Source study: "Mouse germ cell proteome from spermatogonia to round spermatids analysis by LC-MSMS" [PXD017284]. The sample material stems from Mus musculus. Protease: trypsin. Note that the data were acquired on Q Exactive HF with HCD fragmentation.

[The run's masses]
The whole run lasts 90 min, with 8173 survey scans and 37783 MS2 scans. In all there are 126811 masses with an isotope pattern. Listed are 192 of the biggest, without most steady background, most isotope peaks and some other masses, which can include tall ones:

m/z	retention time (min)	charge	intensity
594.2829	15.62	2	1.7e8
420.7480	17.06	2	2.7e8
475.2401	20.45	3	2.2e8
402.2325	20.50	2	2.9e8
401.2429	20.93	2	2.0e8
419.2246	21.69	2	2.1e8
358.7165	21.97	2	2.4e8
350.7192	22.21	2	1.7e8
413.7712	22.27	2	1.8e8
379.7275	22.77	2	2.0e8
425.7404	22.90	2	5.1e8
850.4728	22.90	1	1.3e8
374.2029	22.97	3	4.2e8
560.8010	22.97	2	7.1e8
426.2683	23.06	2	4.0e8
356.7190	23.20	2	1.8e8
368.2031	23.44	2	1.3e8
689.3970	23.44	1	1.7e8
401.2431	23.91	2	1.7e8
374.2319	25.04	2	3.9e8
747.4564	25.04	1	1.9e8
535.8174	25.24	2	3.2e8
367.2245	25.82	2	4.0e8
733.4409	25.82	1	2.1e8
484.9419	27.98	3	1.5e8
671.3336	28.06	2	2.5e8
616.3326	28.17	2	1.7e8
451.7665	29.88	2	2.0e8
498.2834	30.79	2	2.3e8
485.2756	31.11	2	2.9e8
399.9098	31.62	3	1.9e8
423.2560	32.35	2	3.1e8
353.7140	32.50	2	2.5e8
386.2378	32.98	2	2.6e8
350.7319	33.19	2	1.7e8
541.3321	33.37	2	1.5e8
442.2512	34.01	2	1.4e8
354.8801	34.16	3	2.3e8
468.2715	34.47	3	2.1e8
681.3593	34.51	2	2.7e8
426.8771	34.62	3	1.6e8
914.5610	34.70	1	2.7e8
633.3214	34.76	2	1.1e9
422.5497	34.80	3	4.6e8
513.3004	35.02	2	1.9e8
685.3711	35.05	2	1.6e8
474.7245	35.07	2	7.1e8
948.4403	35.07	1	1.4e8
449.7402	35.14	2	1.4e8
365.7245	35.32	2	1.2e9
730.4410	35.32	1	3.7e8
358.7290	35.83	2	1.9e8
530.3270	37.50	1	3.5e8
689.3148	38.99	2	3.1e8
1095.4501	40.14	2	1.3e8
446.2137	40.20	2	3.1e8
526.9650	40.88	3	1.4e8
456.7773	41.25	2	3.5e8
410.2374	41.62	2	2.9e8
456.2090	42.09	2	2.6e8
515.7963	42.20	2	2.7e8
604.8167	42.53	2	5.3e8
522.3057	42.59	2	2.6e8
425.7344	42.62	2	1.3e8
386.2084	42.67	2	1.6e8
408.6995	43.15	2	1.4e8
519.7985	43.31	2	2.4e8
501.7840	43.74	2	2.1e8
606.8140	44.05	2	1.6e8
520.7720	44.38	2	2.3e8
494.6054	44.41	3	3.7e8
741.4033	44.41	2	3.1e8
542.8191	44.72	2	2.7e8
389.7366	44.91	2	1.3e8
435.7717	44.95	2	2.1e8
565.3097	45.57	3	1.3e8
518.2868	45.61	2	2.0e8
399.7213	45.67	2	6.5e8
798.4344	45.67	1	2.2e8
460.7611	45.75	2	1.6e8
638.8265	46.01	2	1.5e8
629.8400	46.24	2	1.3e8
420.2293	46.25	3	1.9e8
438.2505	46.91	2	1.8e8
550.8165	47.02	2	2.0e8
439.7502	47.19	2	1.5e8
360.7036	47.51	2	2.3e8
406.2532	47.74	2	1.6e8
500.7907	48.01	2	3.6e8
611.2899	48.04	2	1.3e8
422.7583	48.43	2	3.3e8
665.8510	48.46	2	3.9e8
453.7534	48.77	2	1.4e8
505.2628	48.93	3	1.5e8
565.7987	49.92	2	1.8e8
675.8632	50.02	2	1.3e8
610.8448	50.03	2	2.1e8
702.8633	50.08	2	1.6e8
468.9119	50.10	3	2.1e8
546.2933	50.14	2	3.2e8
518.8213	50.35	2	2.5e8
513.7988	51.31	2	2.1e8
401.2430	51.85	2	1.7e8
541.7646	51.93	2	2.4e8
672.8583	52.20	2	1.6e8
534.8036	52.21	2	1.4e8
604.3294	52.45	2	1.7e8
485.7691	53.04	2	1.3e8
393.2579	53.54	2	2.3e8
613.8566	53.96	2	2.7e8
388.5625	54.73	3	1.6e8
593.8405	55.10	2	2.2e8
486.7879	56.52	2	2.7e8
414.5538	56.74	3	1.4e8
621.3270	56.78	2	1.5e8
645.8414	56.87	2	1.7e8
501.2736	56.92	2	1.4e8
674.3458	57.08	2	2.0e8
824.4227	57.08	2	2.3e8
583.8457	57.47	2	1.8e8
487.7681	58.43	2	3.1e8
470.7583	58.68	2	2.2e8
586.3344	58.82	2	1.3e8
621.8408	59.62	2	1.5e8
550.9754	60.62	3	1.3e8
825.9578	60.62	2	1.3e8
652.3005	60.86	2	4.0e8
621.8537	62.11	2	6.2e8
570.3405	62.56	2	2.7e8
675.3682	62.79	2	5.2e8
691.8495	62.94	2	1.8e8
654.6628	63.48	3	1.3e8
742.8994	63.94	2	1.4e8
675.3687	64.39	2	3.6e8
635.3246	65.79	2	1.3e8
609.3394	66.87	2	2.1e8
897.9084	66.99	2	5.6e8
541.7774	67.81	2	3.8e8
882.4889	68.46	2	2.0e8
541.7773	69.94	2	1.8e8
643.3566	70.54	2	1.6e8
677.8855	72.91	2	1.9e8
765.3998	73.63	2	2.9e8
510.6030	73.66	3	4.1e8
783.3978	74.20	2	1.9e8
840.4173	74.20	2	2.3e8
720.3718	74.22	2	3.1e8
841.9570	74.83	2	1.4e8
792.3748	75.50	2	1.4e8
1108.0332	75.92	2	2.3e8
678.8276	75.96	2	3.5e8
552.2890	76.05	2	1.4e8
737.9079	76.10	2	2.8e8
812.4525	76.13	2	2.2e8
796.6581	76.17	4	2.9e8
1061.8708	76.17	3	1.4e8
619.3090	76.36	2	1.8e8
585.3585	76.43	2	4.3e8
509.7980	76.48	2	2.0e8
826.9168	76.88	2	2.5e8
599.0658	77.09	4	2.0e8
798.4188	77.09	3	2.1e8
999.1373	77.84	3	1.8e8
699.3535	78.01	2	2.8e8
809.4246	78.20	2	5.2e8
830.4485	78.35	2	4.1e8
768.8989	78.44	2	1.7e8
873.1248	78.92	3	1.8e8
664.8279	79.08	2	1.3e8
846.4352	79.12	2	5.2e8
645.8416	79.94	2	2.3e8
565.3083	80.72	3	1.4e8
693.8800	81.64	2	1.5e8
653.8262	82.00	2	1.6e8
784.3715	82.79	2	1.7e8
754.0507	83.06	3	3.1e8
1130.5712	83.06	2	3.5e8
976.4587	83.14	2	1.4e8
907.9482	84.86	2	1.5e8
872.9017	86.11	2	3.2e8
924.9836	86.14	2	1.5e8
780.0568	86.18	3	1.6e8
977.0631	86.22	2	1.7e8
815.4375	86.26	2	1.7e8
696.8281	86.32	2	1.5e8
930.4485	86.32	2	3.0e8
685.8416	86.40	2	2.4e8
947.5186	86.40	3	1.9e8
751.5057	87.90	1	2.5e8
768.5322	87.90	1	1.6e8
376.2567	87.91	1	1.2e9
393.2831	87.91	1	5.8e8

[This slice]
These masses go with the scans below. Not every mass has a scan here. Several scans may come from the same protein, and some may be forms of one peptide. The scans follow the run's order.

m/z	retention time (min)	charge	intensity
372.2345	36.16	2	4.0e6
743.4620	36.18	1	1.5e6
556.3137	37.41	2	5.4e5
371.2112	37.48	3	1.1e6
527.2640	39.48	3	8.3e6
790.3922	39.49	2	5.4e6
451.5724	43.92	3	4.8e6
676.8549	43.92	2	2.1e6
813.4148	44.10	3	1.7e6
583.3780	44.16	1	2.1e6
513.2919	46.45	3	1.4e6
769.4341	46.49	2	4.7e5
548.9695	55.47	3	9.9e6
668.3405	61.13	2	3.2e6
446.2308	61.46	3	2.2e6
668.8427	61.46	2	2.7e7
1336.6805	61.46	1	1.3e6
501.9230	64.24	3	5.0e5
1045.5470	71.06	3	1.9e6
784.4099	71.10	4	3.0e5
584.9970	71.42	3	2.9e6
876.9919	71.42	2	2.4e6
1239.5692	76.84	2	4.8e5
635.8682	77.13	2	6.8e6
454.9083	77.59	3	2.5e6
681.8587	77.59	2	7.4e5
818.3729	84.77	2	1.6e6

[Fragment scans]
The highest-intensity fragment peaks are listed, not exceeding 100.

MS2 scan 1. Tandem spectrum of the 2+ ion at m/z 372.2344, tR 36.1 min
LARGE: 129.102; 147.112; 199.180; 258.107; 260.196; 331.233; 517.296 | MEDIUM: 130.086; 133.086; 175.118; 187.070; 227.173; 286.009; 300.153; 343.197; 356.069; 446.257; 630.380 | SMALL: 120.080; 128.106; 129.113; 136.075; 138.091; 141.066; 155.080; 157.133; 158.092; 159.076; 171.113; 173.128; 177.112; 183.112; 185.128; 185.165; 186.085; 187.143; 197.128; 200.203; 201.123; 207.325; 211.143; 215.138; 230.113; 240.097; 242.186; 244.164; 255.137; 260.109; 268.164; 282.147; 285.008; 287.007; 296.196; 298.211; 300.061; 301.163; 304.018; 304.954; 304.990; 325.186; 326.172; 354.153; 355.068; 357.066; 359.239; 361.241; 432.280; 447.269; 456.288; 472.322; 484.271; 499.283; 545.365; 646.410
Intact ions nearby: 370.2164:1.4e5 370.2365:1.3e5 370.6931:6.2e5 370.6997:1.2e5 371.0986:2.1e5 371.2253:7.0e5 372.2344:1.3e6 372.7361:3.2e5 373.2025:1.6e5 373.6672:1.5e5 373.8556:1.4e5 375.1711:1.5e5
Identified fragments:
- 199.18: a2
- 258.11: internal ADA
- 517.30: y5
- 147.11: y1
- 129.10: y1-H2O
- 260.20: y2
- 331.23: y3
- 130.09: y1-NH3
- 630.38: y6
- 187.07: internal AD
- 300.15: internal IAD
- 227.17: b2
- 446.26: y4
- 157.13: internal IA-CO
- 185.13: internal IA
- 159.08: internal AD-CO
- 242.19: y2-H2O
- 499.28: y5-H2O
- 484.27: b5
- 298.21: b3
Candidate: LIADALK (0.99)

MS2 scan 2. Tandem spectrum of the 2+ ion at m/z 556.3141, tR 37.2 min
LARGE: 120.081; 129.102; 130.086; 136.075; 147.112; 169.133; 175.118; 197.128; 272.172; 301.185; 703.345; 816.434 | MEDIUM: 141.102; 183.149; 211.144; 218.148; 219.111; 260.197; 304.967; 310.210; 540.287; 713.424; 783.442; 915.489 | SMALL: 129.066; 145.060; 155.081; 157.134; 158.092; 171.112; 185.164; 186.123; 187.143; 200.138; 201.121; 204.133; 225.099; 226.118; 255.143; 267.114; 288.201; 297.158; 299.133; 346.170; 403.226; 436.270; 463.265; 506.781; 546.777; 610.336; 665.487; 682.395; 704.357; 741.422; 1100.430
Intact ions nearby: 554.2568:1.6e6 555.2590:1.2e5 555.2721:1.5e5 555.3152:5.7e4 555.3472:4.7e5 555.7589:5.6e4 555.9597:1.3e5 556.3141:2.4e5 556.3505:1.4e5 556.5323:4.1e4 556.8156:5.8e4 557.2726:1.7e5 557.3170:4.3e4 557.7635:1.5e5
Identified fragments:
- 175.12: y1
- 197.13: b2
- 169.13: a2
- 136.08: immonium Y
- 816.43: y6
- 703.35: y5
- 540.29: y4
- 915.49: y7
- 310.21: internal PVL
- 158.09: y1-NH3
- 506.78: y8^2
- 403.23: y3
- 610.34: internal PVLYH
Candidate: VPVLYHVER (0.99)

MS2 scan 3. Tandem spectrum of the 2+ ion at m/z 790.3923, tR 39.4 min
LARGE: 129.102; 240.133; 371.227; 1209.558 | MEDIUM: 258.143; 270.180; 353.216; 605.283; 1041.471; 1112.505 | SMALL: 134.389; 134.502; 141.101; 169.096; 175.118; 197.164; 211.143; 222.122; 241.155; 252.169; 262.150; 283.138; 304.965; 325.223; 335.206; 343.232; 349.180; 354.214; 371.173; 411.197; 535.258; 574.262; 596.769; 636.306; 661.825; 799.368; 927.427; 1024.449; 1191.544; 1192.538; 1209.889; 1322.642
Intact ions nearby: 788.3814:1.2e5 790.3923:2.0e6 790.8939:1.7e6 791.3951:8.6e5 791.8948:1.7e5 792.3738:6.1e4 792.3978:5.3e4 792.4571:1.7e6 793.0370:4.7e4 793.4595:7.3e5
Identified fragments:
- 1209.56: y10
- 371.23: b3
- 240.13: b2-H2O
- 258.14: b2
- 353.22: b3-H2O
- 605.28: y10^2
- 1041.47: y8
- 1112.51: y9
- 1322.64: y11
- 799.37: y6
- 636.31: y5
- 927.43: y7
- 349.18: y3
- 169.10: internal PA
- 535.26: y4
- 141.10: internal PA-CO
- 411.20: internal PANQ
- 175.12: y1
- 661.83: y11^2
- 283.14: internal PAN
- 596.77: y10-NH3^2
- 1192.54: y10-NH3
- 1191.54: y10-H2O
- 262.15: y2
- 211.14: internal LP
- 574.26: internal PANQY
- 343.23: a3
- 1024.45: y8-NH3
Candidate: EKLPANQYTWSSR (0.99)

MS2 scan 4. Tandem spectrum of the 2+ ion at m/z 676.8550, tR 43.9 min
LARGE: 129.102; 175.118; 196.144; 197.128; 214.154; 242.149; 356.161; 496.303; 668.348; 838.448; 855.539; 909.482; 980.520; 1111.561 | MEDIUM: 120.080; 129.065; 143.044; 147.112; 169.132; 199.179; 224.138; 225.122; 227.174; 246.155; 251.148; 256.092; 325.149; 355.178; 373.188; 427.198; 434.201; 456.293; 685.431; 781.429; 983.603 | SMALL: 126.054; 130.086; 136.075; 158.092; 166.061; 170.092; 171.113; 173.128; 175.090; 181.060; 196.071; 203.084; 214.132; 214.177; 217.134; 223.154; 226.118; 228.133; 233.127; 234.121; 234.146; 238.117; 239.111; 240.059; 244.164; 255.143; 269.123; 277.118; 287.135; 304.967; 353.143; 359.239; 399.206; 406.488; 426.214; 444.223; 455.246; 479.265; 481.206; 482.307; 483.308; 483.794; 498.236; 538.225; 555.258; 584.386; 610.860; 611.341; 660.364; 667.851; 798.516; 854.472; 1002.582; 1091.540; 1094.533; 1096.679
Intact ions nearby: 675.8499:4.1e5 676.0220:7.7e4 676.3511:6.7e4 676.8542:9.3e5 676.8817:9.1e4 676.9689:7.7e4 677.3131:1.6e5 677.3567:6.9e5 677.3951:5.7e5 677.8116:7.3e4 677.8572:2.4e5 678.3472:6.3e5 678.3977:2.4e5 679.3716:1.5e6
Identified fragments:
- 214.15: a2
- 1111.56: y11
- 838.45: y8
- 175.12: y1
- 909.48: y9
- 980.52: y10
- 668.35: y6
- 356.16: b3-NH3
- 242.15: b2
- 224.14: b2-H2O
- 129.07: internal AG
- 427.20: b4-NH3
- 251.15: internal HL
- 781.43: y7
- 355.18: b3-H2O
- 373.19: b3
- 246.16: y2
- 225.12: b2-NH3
- 667.85: precursor-H2O^2
- 498.24: b5-NH3
- 555.26: b6-NH3
- 158.09: y1-NH3
- 359.24: y3
- 426.21: b4-H2O
- 1094.53: y11-NH3
- 228.13: internal GLG
- 203.08: internal MA
- 171.11: internal GL
- 455.25: y9^2
- 479.27: y4-NH3
- 223.15: internal HL-CO
- 175.09: internal MA-CO
- 444.22: b4
Candidate: QIMAAGLGDHLAR (0.99)

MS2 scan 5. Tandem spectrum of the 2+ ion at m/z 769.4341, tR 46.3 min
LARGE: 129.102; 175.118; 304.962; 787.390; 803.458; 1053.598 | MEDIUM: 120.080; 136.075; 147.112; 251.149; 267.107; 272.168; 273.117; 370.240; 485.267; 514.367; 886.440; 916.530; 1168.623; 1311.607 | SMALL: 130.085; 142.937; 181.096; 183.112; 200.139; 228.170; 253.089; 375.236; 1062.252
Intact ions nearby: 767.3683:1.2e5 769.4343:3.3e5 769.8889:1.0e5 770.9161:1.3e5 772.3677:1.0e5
Identified fragments:
- 175.12: y1
- 1053.60: y9
- 803.46: y7
- 514.37: y4
- 1168.62: y10
- 485.27: b5
- 370.24: b4
- 200.14: b2
- 183.11: b2-NH3
Candidate: KAVADHLSSDLILR (0.99)

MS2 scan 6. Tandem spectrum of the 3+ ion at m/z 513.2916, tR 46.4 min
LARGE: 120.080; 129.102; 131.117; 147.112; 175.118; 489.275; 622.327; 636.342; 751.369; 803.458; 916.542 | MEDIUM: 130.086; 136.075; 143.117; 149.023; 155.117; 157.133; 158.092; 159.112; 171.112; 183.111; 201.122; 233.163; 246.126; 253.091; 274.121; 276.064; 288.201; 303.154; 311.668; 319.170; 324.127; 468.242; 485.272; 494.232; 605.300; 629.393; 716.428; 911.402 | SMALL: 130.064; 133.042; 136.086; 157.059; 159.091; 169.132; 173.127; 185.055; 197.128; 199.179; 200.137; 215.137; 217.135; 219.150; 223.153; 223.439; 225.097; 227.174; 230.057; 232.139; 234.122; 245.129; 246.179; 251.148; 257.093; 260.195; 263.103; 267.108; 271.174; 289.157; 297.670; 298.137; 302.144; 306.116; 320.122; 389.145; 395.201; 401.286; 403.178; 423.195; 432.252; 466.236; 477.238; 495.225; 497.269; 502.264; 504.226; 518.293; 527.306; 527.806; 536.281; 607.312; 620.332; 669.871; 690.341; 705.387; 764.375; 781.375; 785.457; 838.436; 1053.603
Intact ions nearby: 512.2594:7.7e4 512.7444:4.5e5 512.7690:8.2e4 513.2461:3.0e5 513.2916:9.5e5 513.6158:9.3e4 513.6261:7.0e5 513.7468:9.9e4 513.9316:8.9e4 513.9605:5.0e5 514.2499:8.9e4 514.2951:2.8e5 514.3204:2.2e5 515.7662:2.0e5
The same neutral mass as scan 5, at another charge and at about the same time. Recurring here: that scan's b2, b5, y1, y7 and y9.
Identified fragments:
- 803.46: y7
- 175.12: y1
- 916.54: y8
- 622.33: b6
- 716.43: y6
- 485.27: b5
- 324.13: internal ADH
- 311.67: b6^2
- 183.11: b2-NH3
- 303.15: b6-NH3^2
- 629.39: y5
- 288.20: y2
- 468.24: b5-NH3
- 605.30: b6-NH3
- 158.09: y1-NH3
- 271.17: y2-NH3
- 705.39: y13^2
- 423.20: internal VADH
- 527.81: y9^2 13C
- 527.31: y9^2
- 401.29: y3
- 620.33: y11^2
- 403.18: internal LSSD
- 518.29: y9-H2O^2
- 200.14: b2
- 669.87: y12^2
- 1053.60: y9
- 785.46: y7-H2O
Candidate: KAVADHLSSDLILR (0.99)
Looks chimeric with: LC(cam)DFGISGR (2+), giving y2 232.14, b2 274.12, y3 319.17, b3 389.15, y4 432.25, y5 489.28, y6 636.34, y7 751.37, y8 911.40

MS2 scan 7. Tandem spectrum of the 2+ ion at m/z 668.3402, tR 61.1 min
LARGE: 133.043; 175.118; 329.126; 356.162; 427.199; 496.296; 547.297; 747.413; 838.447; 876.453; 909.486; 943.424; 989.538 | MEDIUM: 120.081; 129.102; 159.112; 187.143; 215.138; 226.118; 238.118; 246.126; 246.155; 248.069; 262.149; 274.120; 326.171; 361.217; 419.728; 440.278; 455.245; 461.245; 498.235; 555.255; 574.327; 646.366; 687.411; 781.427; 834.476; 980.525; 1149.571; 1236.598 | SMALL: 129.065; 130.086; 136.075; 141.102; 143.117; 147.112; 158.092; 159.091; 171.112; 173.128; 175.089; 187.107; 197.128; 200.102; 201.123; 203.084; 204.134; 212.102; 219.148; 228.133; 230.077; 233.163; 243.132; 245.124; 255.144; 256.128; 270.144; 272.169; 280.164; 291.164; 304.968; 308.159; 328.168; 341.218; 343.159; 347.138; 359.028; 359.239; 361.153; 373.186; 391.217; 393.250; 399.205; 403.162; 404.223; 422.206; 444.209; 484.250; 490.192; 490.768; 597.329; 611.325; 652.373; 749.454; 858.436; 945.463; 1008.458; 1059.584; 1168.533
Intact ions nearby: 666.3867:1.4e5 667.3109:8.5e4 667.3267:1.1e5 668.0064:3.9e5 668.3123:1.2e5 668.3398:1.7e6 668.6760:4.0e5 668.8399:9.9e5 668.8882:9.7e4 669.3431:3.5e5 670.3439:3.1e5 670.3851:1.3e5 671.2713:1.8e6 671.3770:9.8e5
Relative to scan 4, this peptide measures about 17.03 Da lighter. Shared peaks include that scan's y1, y2, y3, y7, y8, y9, y9^2 and y10. Shifted by that mass: scan 4's b3 to 356.16, b4 to 427.20.
Identified fragments:
- 356.16: b3
- 838.45: y8
- 909.49: y9
- 427.20: b4
- 496.30: y4
- 175.12: y1
- 980.53: y10
- 498.24: b5
- 419.73: y8^2
- 781.43: y7
- 246.16: y2
- 455.25: y9^2
- 274.12: internal MAA
- 555.26: b6
- 197.13: a2
- 359.24: y3
- 343.16: internal GLGD
- 490.77: y10^2
- 200.10: internal AAG
- 158.09: y1-NH3
- 391.22: y7^2
- 328.17: a3
- 228.13: internal GLG
- 611.33: y5
- 399.21: a4
Candidate: (pyro)-QIMAAGLGDHLAR (0.98)
Looks chimeric with: VSC(cam)LETVWVSR (2+), giving b2 187.11, y2 262.15, b3 347.14, y3 361.22, y4 547.30, y5 646.37, y6 747.41, y7 876.45, y8 989.54, y9 1149.57, y10 1236.60

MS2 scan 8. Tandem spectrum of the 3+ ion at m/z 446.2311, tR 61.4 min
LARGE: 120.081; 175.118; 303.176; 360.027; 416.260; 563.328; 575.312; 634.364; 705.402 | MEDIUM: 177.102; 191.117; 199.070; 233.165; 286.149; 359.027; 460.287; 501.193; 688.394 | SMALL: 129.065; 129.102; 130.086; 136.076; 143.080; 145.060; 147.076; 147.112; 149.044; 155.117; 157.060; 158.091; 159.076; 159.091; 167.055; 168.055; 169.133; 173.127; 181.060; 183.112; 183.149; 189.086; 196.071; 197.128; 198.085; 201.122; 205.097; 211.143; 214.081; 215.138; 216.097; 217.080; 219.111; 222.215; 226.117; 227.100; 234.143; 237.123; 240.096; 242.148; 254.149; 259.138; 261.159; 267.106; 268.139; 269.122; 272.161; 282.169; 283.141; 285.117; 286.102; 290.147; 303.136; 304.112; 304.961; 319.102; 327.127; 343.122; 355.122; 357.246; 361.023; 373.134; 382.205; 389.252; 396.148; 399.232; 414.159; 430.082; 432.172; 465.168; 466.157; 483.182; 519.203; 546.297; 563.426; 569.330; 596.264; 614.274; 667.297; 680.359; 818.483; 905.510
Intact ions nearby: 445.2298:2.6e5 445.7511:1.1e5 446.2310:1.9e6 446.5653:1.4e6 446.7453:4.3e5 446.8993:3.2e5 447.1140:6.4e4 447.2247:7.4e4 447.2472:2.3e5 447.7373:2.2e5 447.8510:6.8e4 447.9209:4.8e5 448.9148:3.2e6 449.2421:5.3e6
Identified fragments:
- 120.08: immonium F
- 563.33: y4
- 634.36: y5
- 416.26: y3
- 705.40: y6
- 175.12: y1
- 303.18: y2
- 286.15: y2-NH3
- 501.19: b6-H2O
- 233.17: internal FI-CO
- 191.12: internal AF-CO
- 199.07: internal SE-H2O
- 286.10: internal SSE-H2O
- 519.20: b6
- 217.08: internal SE
- 173.13: internal SI-CO
- 129.07: b2
- 201.12: internal SI
- 158.09: y1-NH3
- 290.15: internal AAF
- 219.11: internal AF
- 242.15: internal IQ
- 905.51: y8
- 143.08: internal AA
- 216.10: b3
- 304.11: internal SSE
- 183.11: internal SI-H2O
- 285.12: b4-H2O
- 198.09: b3-H2O
- 614.27: b7-H2O
- 399.23: y3-NH3
- 546.30: y4-NH3
- 818.48: y7
- 261.16: internal FI
- 282.17: y4^2
- 432.17: b5
- 145.06: internal GS
- 414.16: b5-H2O
- 189.09: internal SE-CO
- 254.15: internal SIA-H2O
- 272.16: internal SIA
Candidate: AGSSESIAAFIQR (0.99)

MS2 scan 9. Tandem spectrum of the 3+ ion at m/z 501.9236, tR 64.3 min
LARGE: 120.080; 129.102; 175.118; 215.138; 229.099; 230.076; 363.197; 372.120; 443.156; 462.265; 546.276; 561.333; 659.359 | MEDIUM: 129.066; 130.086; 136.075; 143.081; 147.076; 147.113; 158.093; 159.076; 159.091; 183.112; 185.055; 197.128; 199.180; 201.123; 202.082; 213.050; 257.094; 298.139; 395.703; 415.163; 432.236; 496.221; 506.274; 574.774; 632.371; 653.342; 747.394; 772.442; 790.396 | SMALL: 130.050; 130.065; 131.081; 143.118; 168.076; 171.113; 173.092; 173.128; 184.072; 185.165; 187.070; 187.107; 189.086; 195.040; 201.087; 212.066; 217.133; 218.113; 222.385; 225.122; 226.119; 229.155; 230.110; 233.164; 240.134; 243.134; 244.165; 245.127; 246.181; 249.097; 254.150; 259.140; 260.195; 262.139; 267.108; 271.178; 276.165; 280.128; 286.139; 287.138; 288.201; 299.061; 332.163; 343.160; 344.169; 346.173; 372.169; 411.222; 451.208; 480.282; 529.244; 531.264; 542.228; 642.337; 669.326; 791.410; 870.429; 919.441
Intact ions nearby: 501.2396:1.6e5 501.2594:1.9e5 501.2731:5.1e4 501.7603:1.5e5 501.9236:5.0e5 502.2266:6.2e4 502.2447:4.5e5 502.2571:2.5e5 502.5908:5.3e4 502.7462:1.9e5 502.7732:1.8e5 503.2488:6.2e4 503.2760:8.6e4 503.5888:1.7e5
Identified fragments:
- 120.08: immonium F
- 175.12: y1
- 215.14: a2
- 653.34: y5
- 790.40: y6
- 506.27: y4
- 574.77: y10^2
- 158.09: y1-NH3
- 395.70: y6^2
- 531.26: y9^2
- 919.44: y7
- 230.11: internal SAA
- 245.13: y4-NH3^2
- 243.13: b2
- 288.20: y2
- 225.12: b2-H2O
- 332.16: internal SMI
- 271.18: y2-NH3
Candidate: EIISAAEHFSMIR (0.65) / EILSAAEHFSMIR (0.30)
Looks chimeric with: DNLLNAWR (2+), giving b2 230.08, b3 343.16, y3 432.24, y4 546.28, y5 659.36, y6 772.44

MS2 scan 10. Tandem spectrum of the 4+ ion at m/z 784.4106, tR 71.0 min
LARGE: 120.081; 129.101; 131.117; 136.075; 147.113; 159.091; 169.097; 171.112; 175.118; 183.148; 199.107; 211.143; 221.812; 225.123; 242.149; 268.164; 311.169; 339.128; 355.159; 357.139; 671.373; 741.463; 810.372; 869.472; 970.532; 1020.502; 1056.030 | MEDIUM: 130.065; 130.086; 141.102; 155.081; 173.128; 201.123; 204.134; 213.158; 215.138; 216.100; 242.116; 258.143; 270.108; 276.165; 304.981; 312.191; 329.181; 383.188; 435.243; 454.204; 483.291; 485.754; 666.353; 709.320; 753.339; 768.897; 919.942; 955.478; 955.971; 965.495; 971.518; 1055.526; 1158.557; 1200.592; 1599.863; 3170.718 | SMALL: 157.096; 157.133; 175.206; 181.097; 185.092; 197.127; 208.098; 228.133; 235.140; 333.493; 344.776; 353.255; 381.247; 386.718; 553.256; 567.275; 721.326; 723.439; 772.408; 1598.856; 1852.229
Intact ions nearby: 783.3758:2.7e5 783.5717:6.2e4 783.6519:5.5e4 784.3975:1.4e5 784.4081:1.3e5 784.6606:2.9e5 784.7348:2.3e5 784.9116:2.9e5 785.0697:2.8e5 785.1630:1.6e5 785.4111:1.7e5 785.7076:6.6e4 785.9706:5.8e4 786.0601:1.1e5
Identified fragments:
- 869.47: y8
- 268.16: internal PAV
- 671.37: y6
- 970.53: y9
- 129.10: y1-H2O
- 357.14: internal PGDS
- 1020.50: b10
- 810.37: b8
- 355.16: b4-H2O
- 147.11: y1
- 311.17: internal LSQ-H2O
- 270.11: internal PGD
- 130.09: y1-NH3
- 204.13: y2
- 329.18: internal LSQ
- 312.19: internal TPL
- 1599.86: b16 13C
- 485.75: y9^2
- 435.24: y8^2
- 1200.59: b12-H2O
- 258.14: a3
- 768.90: y15^2
- 709.32: b7
- 1598.86: b16
- 567.28: internal PGDSPI
- 381.25: internal PAVL
- 772.41: y7
- 386.72: y7^2
Candidate: GDLSQHATPLPTPAVLPGDSPITPTPEQIGK (0.90)

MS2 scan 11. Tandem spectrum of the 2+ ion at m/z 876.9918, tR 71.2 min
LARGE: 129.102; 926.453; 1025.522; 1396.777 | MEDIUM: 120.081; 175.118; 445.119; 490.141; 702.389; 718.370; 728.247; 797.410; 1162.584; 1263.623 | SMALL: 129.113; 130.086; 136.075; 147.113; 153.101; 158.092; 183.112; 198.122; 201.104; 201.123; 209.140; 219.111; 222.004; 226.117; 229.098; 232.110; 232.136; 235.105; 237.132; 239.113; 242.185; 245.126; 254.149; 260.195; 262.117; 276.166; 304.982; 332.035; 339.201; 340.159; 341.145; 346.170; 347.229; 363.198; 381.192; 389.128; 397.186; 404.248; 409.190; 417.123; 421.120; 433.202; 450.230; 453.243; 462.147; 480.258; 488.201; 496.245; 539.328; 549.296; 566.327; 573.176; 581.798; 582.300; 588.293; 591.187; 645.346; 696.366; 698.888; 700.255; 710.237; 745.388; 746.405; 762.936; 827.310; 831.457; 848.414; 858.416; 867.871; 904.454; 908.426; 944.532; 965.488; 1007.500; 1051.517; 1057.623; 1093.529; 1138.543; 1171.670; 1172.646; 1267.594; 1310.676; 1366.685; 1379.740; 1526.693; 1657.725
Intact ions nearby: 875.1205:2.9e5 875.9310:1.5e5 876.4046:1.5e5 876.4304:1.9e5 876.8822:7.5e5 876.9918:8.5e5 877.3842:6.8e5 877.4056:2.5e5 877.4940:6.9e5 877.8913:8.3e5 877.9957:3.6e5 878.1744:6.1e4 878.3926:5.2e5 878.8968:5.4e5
Identified fragments:
- 129.10: y1-H2O
- 1396.78: y13
- 718.37: y7
- 831.46: y8
- 201.12: a2
- 1171.67: y11
- 147.11: y1
- 698.89: y13^2
- 944.53: y9
- 404.25: y4
- 762.94: y14^2
- 696.37: b6
- 130.09: y1-NH3
- 566.33: b10-H2O^2
- 242.19: y2-H2O
- 1057.62: y10
- 260.20: y2
- 339.20: b3-H2O
- 1379.74: y13-NH3
- 347.23: y3
Candidate: DLKPQNLLINAEGSIK (0.99)

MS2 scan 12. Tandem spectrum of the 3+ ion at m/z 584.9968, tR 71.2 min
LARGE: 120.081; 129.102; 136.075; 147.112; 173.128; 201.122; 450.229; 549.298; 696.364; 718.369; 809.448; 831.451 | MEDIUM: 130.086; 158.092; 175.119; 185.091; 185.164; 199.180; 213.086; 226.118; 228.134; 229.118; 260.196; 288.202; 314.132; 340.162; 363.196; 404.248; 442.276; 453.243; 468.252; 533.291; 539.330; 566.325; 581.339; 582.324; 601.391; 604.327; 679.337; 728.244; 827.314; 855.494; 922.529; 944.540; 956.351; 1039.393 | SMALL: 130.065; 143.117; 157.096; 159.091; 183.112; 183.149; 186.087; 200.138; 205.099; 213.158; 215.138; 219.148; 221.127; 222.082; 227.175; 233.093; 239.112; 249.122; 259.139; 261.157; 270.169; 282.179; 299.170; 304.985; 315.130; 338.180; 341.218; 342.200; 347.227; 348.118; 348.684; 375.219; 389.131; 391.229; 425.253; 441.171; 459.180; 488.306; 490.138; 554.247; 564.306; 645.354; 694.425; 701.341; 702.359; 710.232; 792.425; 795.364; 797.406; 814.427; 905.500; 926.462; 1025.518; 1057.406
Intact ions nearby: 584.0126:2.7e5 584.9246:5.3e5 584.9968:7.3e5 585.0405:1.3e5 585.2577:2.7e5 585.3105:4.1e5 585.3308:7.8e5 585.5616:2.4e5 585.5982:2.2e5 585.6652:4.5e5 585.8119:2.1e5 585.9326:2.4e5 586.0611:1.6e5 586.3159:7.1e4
Same neutral mass as scan 11, at another charge and at about the same time. The peaks in common include that scan's b6, y1, y2, y3, y4, y7, y8 and y9.
Identified fragments:
- 696.36: b6
- 718.37: y7
- 129.10: y1-H2O
- 831.45: y8
- 201.12: a2
- 809.45: b7
- 147.11: y1
- 404.25: y4
- 604.33: y6
- 453.24: internal PQNL
- 340.16: internal PQN
- 130.09: y1-NH3
- 533.29: y5
- 229.12: b2
- 260.20: y2
- 922.53: b8
- 944.54: y9
- 582.32: b5
- 679.34: b6-NH3
- 468.25: internal KPQN
- 566.33: b10-H2O^2
- 348.68: b6^2
- 701.34: y7-NH3
- 299.17: internal INA
- 792.43: b7-NH3
- 347.23: y3
- 315.13: internal NAE
- 905.50: b8-NH3
- 341.22: internal NLL
- 814.43: y8-NH3
- 564.31: b5-H2O
Candidate: DLKPQNLLINAEGSIK (0.99)

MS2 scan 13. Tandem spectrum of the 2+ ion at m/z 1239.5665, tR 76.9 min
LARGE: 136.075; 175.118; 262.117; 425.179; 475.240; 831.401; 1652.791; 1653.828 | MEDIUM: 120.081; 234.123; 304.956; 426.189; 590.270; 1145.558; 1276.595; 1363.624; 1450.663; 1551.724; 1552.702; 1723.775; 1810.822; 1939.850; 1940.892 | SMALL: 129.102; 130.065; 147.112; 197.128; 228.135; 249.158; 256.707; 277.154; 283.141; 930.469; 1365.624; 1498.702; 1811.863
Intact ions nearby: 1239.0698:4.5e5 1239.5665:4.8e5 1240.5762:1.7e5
Identified fragments:
- 425.18: b3
- 1652.79: y14
- 136.08: immonium Y
- 262.12: b2
- 175.12: y1
- 831.40: y6
- 475.24: y3
- 1145.56: y9
- 590.27: y4
- 120.08: immonium F
- 1551.72: y13
- 1723.78: y15
- 234.12: a2
- 1450.66: y12
- 1363.62: y11
- 1810.82: y16
- 1939.85: y17
- 1276.60: y10
- 930.47: y7
- 249.16: internal YI-CO
- 277.15: internal YI
- 228.14: internal QV
Candidate: NFYIESATTSSMSQVQIDNWR isolated at M+1 (0.99)

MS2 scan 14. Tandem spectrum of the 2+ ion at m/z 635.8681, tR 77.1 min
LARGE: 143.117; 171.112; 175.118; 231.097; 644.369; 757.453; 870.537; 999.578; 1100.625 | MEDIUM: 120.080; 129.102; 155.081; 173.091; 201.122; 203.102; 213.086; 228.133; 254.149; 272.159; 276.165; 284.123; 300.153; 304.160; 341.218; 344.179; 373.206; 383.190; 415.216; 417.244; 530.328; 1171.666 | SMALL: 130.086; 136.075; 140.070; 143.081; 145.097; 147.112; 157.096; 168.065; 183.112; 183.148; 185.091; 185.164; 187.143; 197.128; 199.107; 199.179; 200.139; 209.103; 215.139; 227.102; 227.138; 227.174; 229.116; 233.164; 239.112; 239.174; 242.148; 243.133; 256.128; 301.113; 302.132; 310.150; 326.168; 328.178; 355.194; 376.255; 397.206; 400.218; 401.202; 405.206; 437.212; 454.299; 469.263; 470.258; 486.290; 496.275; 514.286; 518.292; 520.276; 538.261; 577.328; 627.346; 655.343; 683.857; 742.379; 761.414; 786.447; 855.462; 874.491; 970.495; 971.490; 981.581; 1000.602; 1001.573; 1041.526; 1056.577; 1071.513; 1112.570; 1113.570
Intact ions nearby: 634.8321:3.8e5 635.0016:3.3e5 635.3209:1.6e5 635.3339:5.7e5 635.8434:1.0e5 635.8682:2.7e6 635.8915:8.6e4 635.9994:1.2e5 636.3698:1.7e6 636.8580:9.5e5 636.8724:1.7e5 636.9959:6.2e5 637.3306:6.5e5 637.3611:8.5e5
Identified fragments:
- 757.45: y6
- 644.37: y5
- 870.54: y7
- 171.11: b2
- 143.12: a2
- 1100.63: y9
- 231.10: internal TE
- 175.12: y1
- 999.58: y8
- 203.10: internal TE-CO
- 373.21: a4
- 417.24: y3
- 344.18: internal TEL
- 254.15: b3-H2O
- 1171.67: y10
- 228.13: internal IN
- 155.08: internal AT-H2O
- 304.16: y2
- 284.12: internal ATE-H2O
- 530.33: y4
- 272.16: b3
- 213.09: internal TE-H2O
- 341.22: internal LIN
- 383.19: b4-H2O
- 173.09: internal AT
- 415.22: internal ATEL
- 215.14: internal EL-CO
- 326.17: internal TEL-H2O
- 243.13: internal EL
- 302.13: internal ATE
- 627.35: y5-NH3
- 496.28: b5-H2O
- 400.22: y3-NH3
- 199.18: internal LI-CO
- 454.30: internal LINI
- 577.33: y10-H2O^2
- 401.20: b4
- 227.17: internal LI
- 145.10: internal AT-CO
- 486.29: a5
- 514.29: b5
- 470.26: internal ELIN
- 200.14: internal IN-CO
Candidate: VATELINILER (0.99)

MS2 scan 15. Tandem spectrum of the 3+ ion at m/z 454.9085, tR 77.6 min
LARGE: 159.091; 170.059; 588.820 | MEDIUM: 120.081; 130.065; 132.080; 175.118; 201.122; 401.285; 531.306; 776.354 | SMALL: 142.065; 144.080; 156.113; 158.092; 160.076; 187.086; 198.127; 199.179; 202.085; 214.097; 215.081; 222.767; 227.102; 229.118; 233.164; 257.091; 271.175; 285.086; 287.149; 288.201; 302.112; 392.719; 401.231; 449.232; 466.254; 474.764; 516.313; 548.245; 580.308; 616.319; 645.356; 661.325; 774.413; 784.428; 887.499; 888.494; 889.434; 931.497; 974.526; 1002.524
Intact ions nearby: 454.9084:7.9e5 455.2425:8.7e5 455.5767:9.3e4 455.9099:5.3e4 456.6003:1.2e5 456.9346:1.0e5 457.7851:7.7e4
Identified fragments:
- 159.09: immonium W
- 588.82: y9^2
- 175.12: y1
- 531.31: y8^2
- 401.29: y3
- 120.08: immonium F
- 201.12: internal DL-CO
- 645.36: y5
- 474.76: y7^2
- 931.50: y7-NH3
- 784.43: y6-NH3
- 158.09: y1-NH3
- 229.12: internal DL
- 288.20: y2
- 516.31: y4
- 271.18: y2-NH3
- 580.31: y9-NH3^2
- 548.25: internal FRED
- 401.23: y6^2
- 466.25: y7-NH3^2
- 449.23: precursor-NH3^3
- 392.72: y6-NH3^2
- 302.11: b2
Candidate: WDLFREDLLR (0.99)

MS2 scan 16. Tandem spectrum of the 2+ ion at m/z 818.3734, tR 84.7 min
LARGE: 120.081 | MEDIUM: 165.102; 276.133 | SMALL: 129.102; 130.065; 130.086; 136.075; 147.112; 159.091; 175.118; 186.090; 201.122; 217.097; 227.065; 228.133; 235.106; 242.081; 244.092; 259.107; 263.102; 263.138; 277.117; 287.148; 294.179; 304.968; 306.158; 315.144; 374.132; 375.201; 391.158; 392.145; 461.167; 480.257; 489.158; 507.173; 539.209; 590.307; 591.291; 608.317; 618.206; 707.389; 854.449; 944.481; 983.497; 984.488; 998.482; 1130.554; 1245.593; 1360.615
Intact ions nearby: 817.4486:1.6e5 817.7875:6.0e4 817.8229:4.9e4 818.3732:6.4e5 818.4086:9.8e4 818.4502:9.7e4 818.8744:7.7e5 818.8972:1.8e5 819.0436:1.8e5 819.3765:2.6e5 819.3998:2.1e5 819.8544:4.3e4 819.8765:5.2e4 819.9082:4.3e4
Identified fragments:
- 120.08: immonium F
- 276.13: b2
- 480.26: y3
- 259.11: b2-NH3
- 608.32: y4
- 147.11: y1
- 294.18: y2
- 1360.62: y10
- 159.09: immonium W
- 591.29: y4-NH3
- 129.10: y1-H2O
- 983.50: y7
- 854.45: y6
- 707.39: y5
- 391.16: b3
- 244.09: internal QD
- 228.13: internal VQ
- 1245.59: y9
- 235.11: internal N(deam)F-CO
- 489.16: b4-NH3
- 130.09: y1-NH3
- 1130.55: y8
- 375.20: internal FVQ
- 374.13: b3-NH3
- 590.31: y4-H2O
- 392.15: internal N(deam)FE
- 277.12: internal FE
- 507.17: internal DN(deam)FE
- 315.14: internal QW
- 539.21: internal N(deam)FEF
- 287.15: internal QW-CO
- 263.10: internal N(deam)F
Candidate: FQDN(deam)FEFVQWFK (0.99)

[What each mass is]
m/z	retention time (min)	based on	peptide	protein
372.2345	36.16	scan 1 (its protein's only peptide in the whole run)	LIADALK	Mrm3 (rests on one peptide)
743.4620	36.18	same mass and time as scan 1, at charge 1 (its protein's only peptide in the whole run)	LIADALK	Mrm3 (rests on one peptide)
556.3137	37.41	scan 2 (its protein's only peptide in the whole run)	VPVLYHVER	Acot8 (rests on one peptide)
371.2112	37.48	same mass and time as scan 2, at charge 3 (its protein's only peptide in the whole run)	VPVLYHVER	Acot8 (rests on one peptide)
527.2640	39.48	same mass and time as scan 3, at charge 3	EKLPANQYTWSSR	Tpp2
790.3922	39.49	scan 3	EKLPANQYTWSSR	Tpp2
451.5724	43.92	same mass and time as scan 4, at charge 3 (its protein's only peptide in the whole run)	QIMAAGLGDHLAR	Dhx37 (rests on one peptide)
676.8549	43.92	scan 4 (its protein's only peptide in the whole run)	QIMAAGLGDHLAR	Dhx37 (rests on one peptide)
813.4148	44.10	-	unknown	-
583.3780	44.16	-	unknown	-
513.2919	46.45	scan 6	KAVADHLSSDLILR	Ddx43
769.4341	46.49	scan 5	KAVADHLSSDLILR	Ddx43
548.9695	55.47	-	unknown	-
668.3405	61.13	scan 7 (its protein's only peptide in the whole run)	(pyro)-QIMAAGLGDHLAR	Dhx37 (rests on one peptide)
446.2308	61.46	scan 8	AGSSESIAAFIQR	Bag6
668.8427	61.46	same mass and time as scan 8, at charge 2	AGSSESIAAFIQR	Bag6
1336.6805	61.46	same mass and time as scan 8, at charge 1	AGSSESIAAFIQR	Bag6
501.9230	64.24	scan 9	EIISAAEHFSMIR (I or L uncertain)	Mex3a (or a close relative)
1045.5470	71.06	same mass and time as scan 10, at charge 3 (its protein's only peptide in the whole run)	GDLSQHATPLPTPAVLPGDSPITPTPEQIGK	Tom1 (rests on one peptide)
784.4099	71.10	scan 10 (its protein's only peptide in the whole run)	GDLSQHATPLPTPAVLPGDSPITPTPEQIGK	Tom1 (rests on one peptide)
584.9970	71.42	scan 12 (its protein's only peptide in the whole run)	DLKPQNLLINAEGSIK	Cdk2 (rests on one peptide)
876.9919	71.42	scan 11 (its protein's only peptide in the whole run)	DLKPQNLLINAEGSIK	Cdk2 (rests on one peptide)
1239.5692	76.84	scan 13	NFYIESATTSSMSQVQIDNWR isolated at M+1	Ddx43
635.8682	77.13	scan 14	VATELINILER	Ddx43
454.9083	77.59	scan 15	WDLFREDLLR	Poglut1
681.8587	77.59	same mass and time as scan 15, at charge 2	WDLFREDLLR	Poglut1
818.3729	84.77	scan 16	FQDN(deam)FEFVQWFK	Mapre1

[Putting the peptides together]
- Scans 5, 6, 13 and 14: 3 peptides of RNA helicase (Ddx43, D3Z6P9). These scans cover residues 195-215, 495-508 and 596-606 of its 646 residues.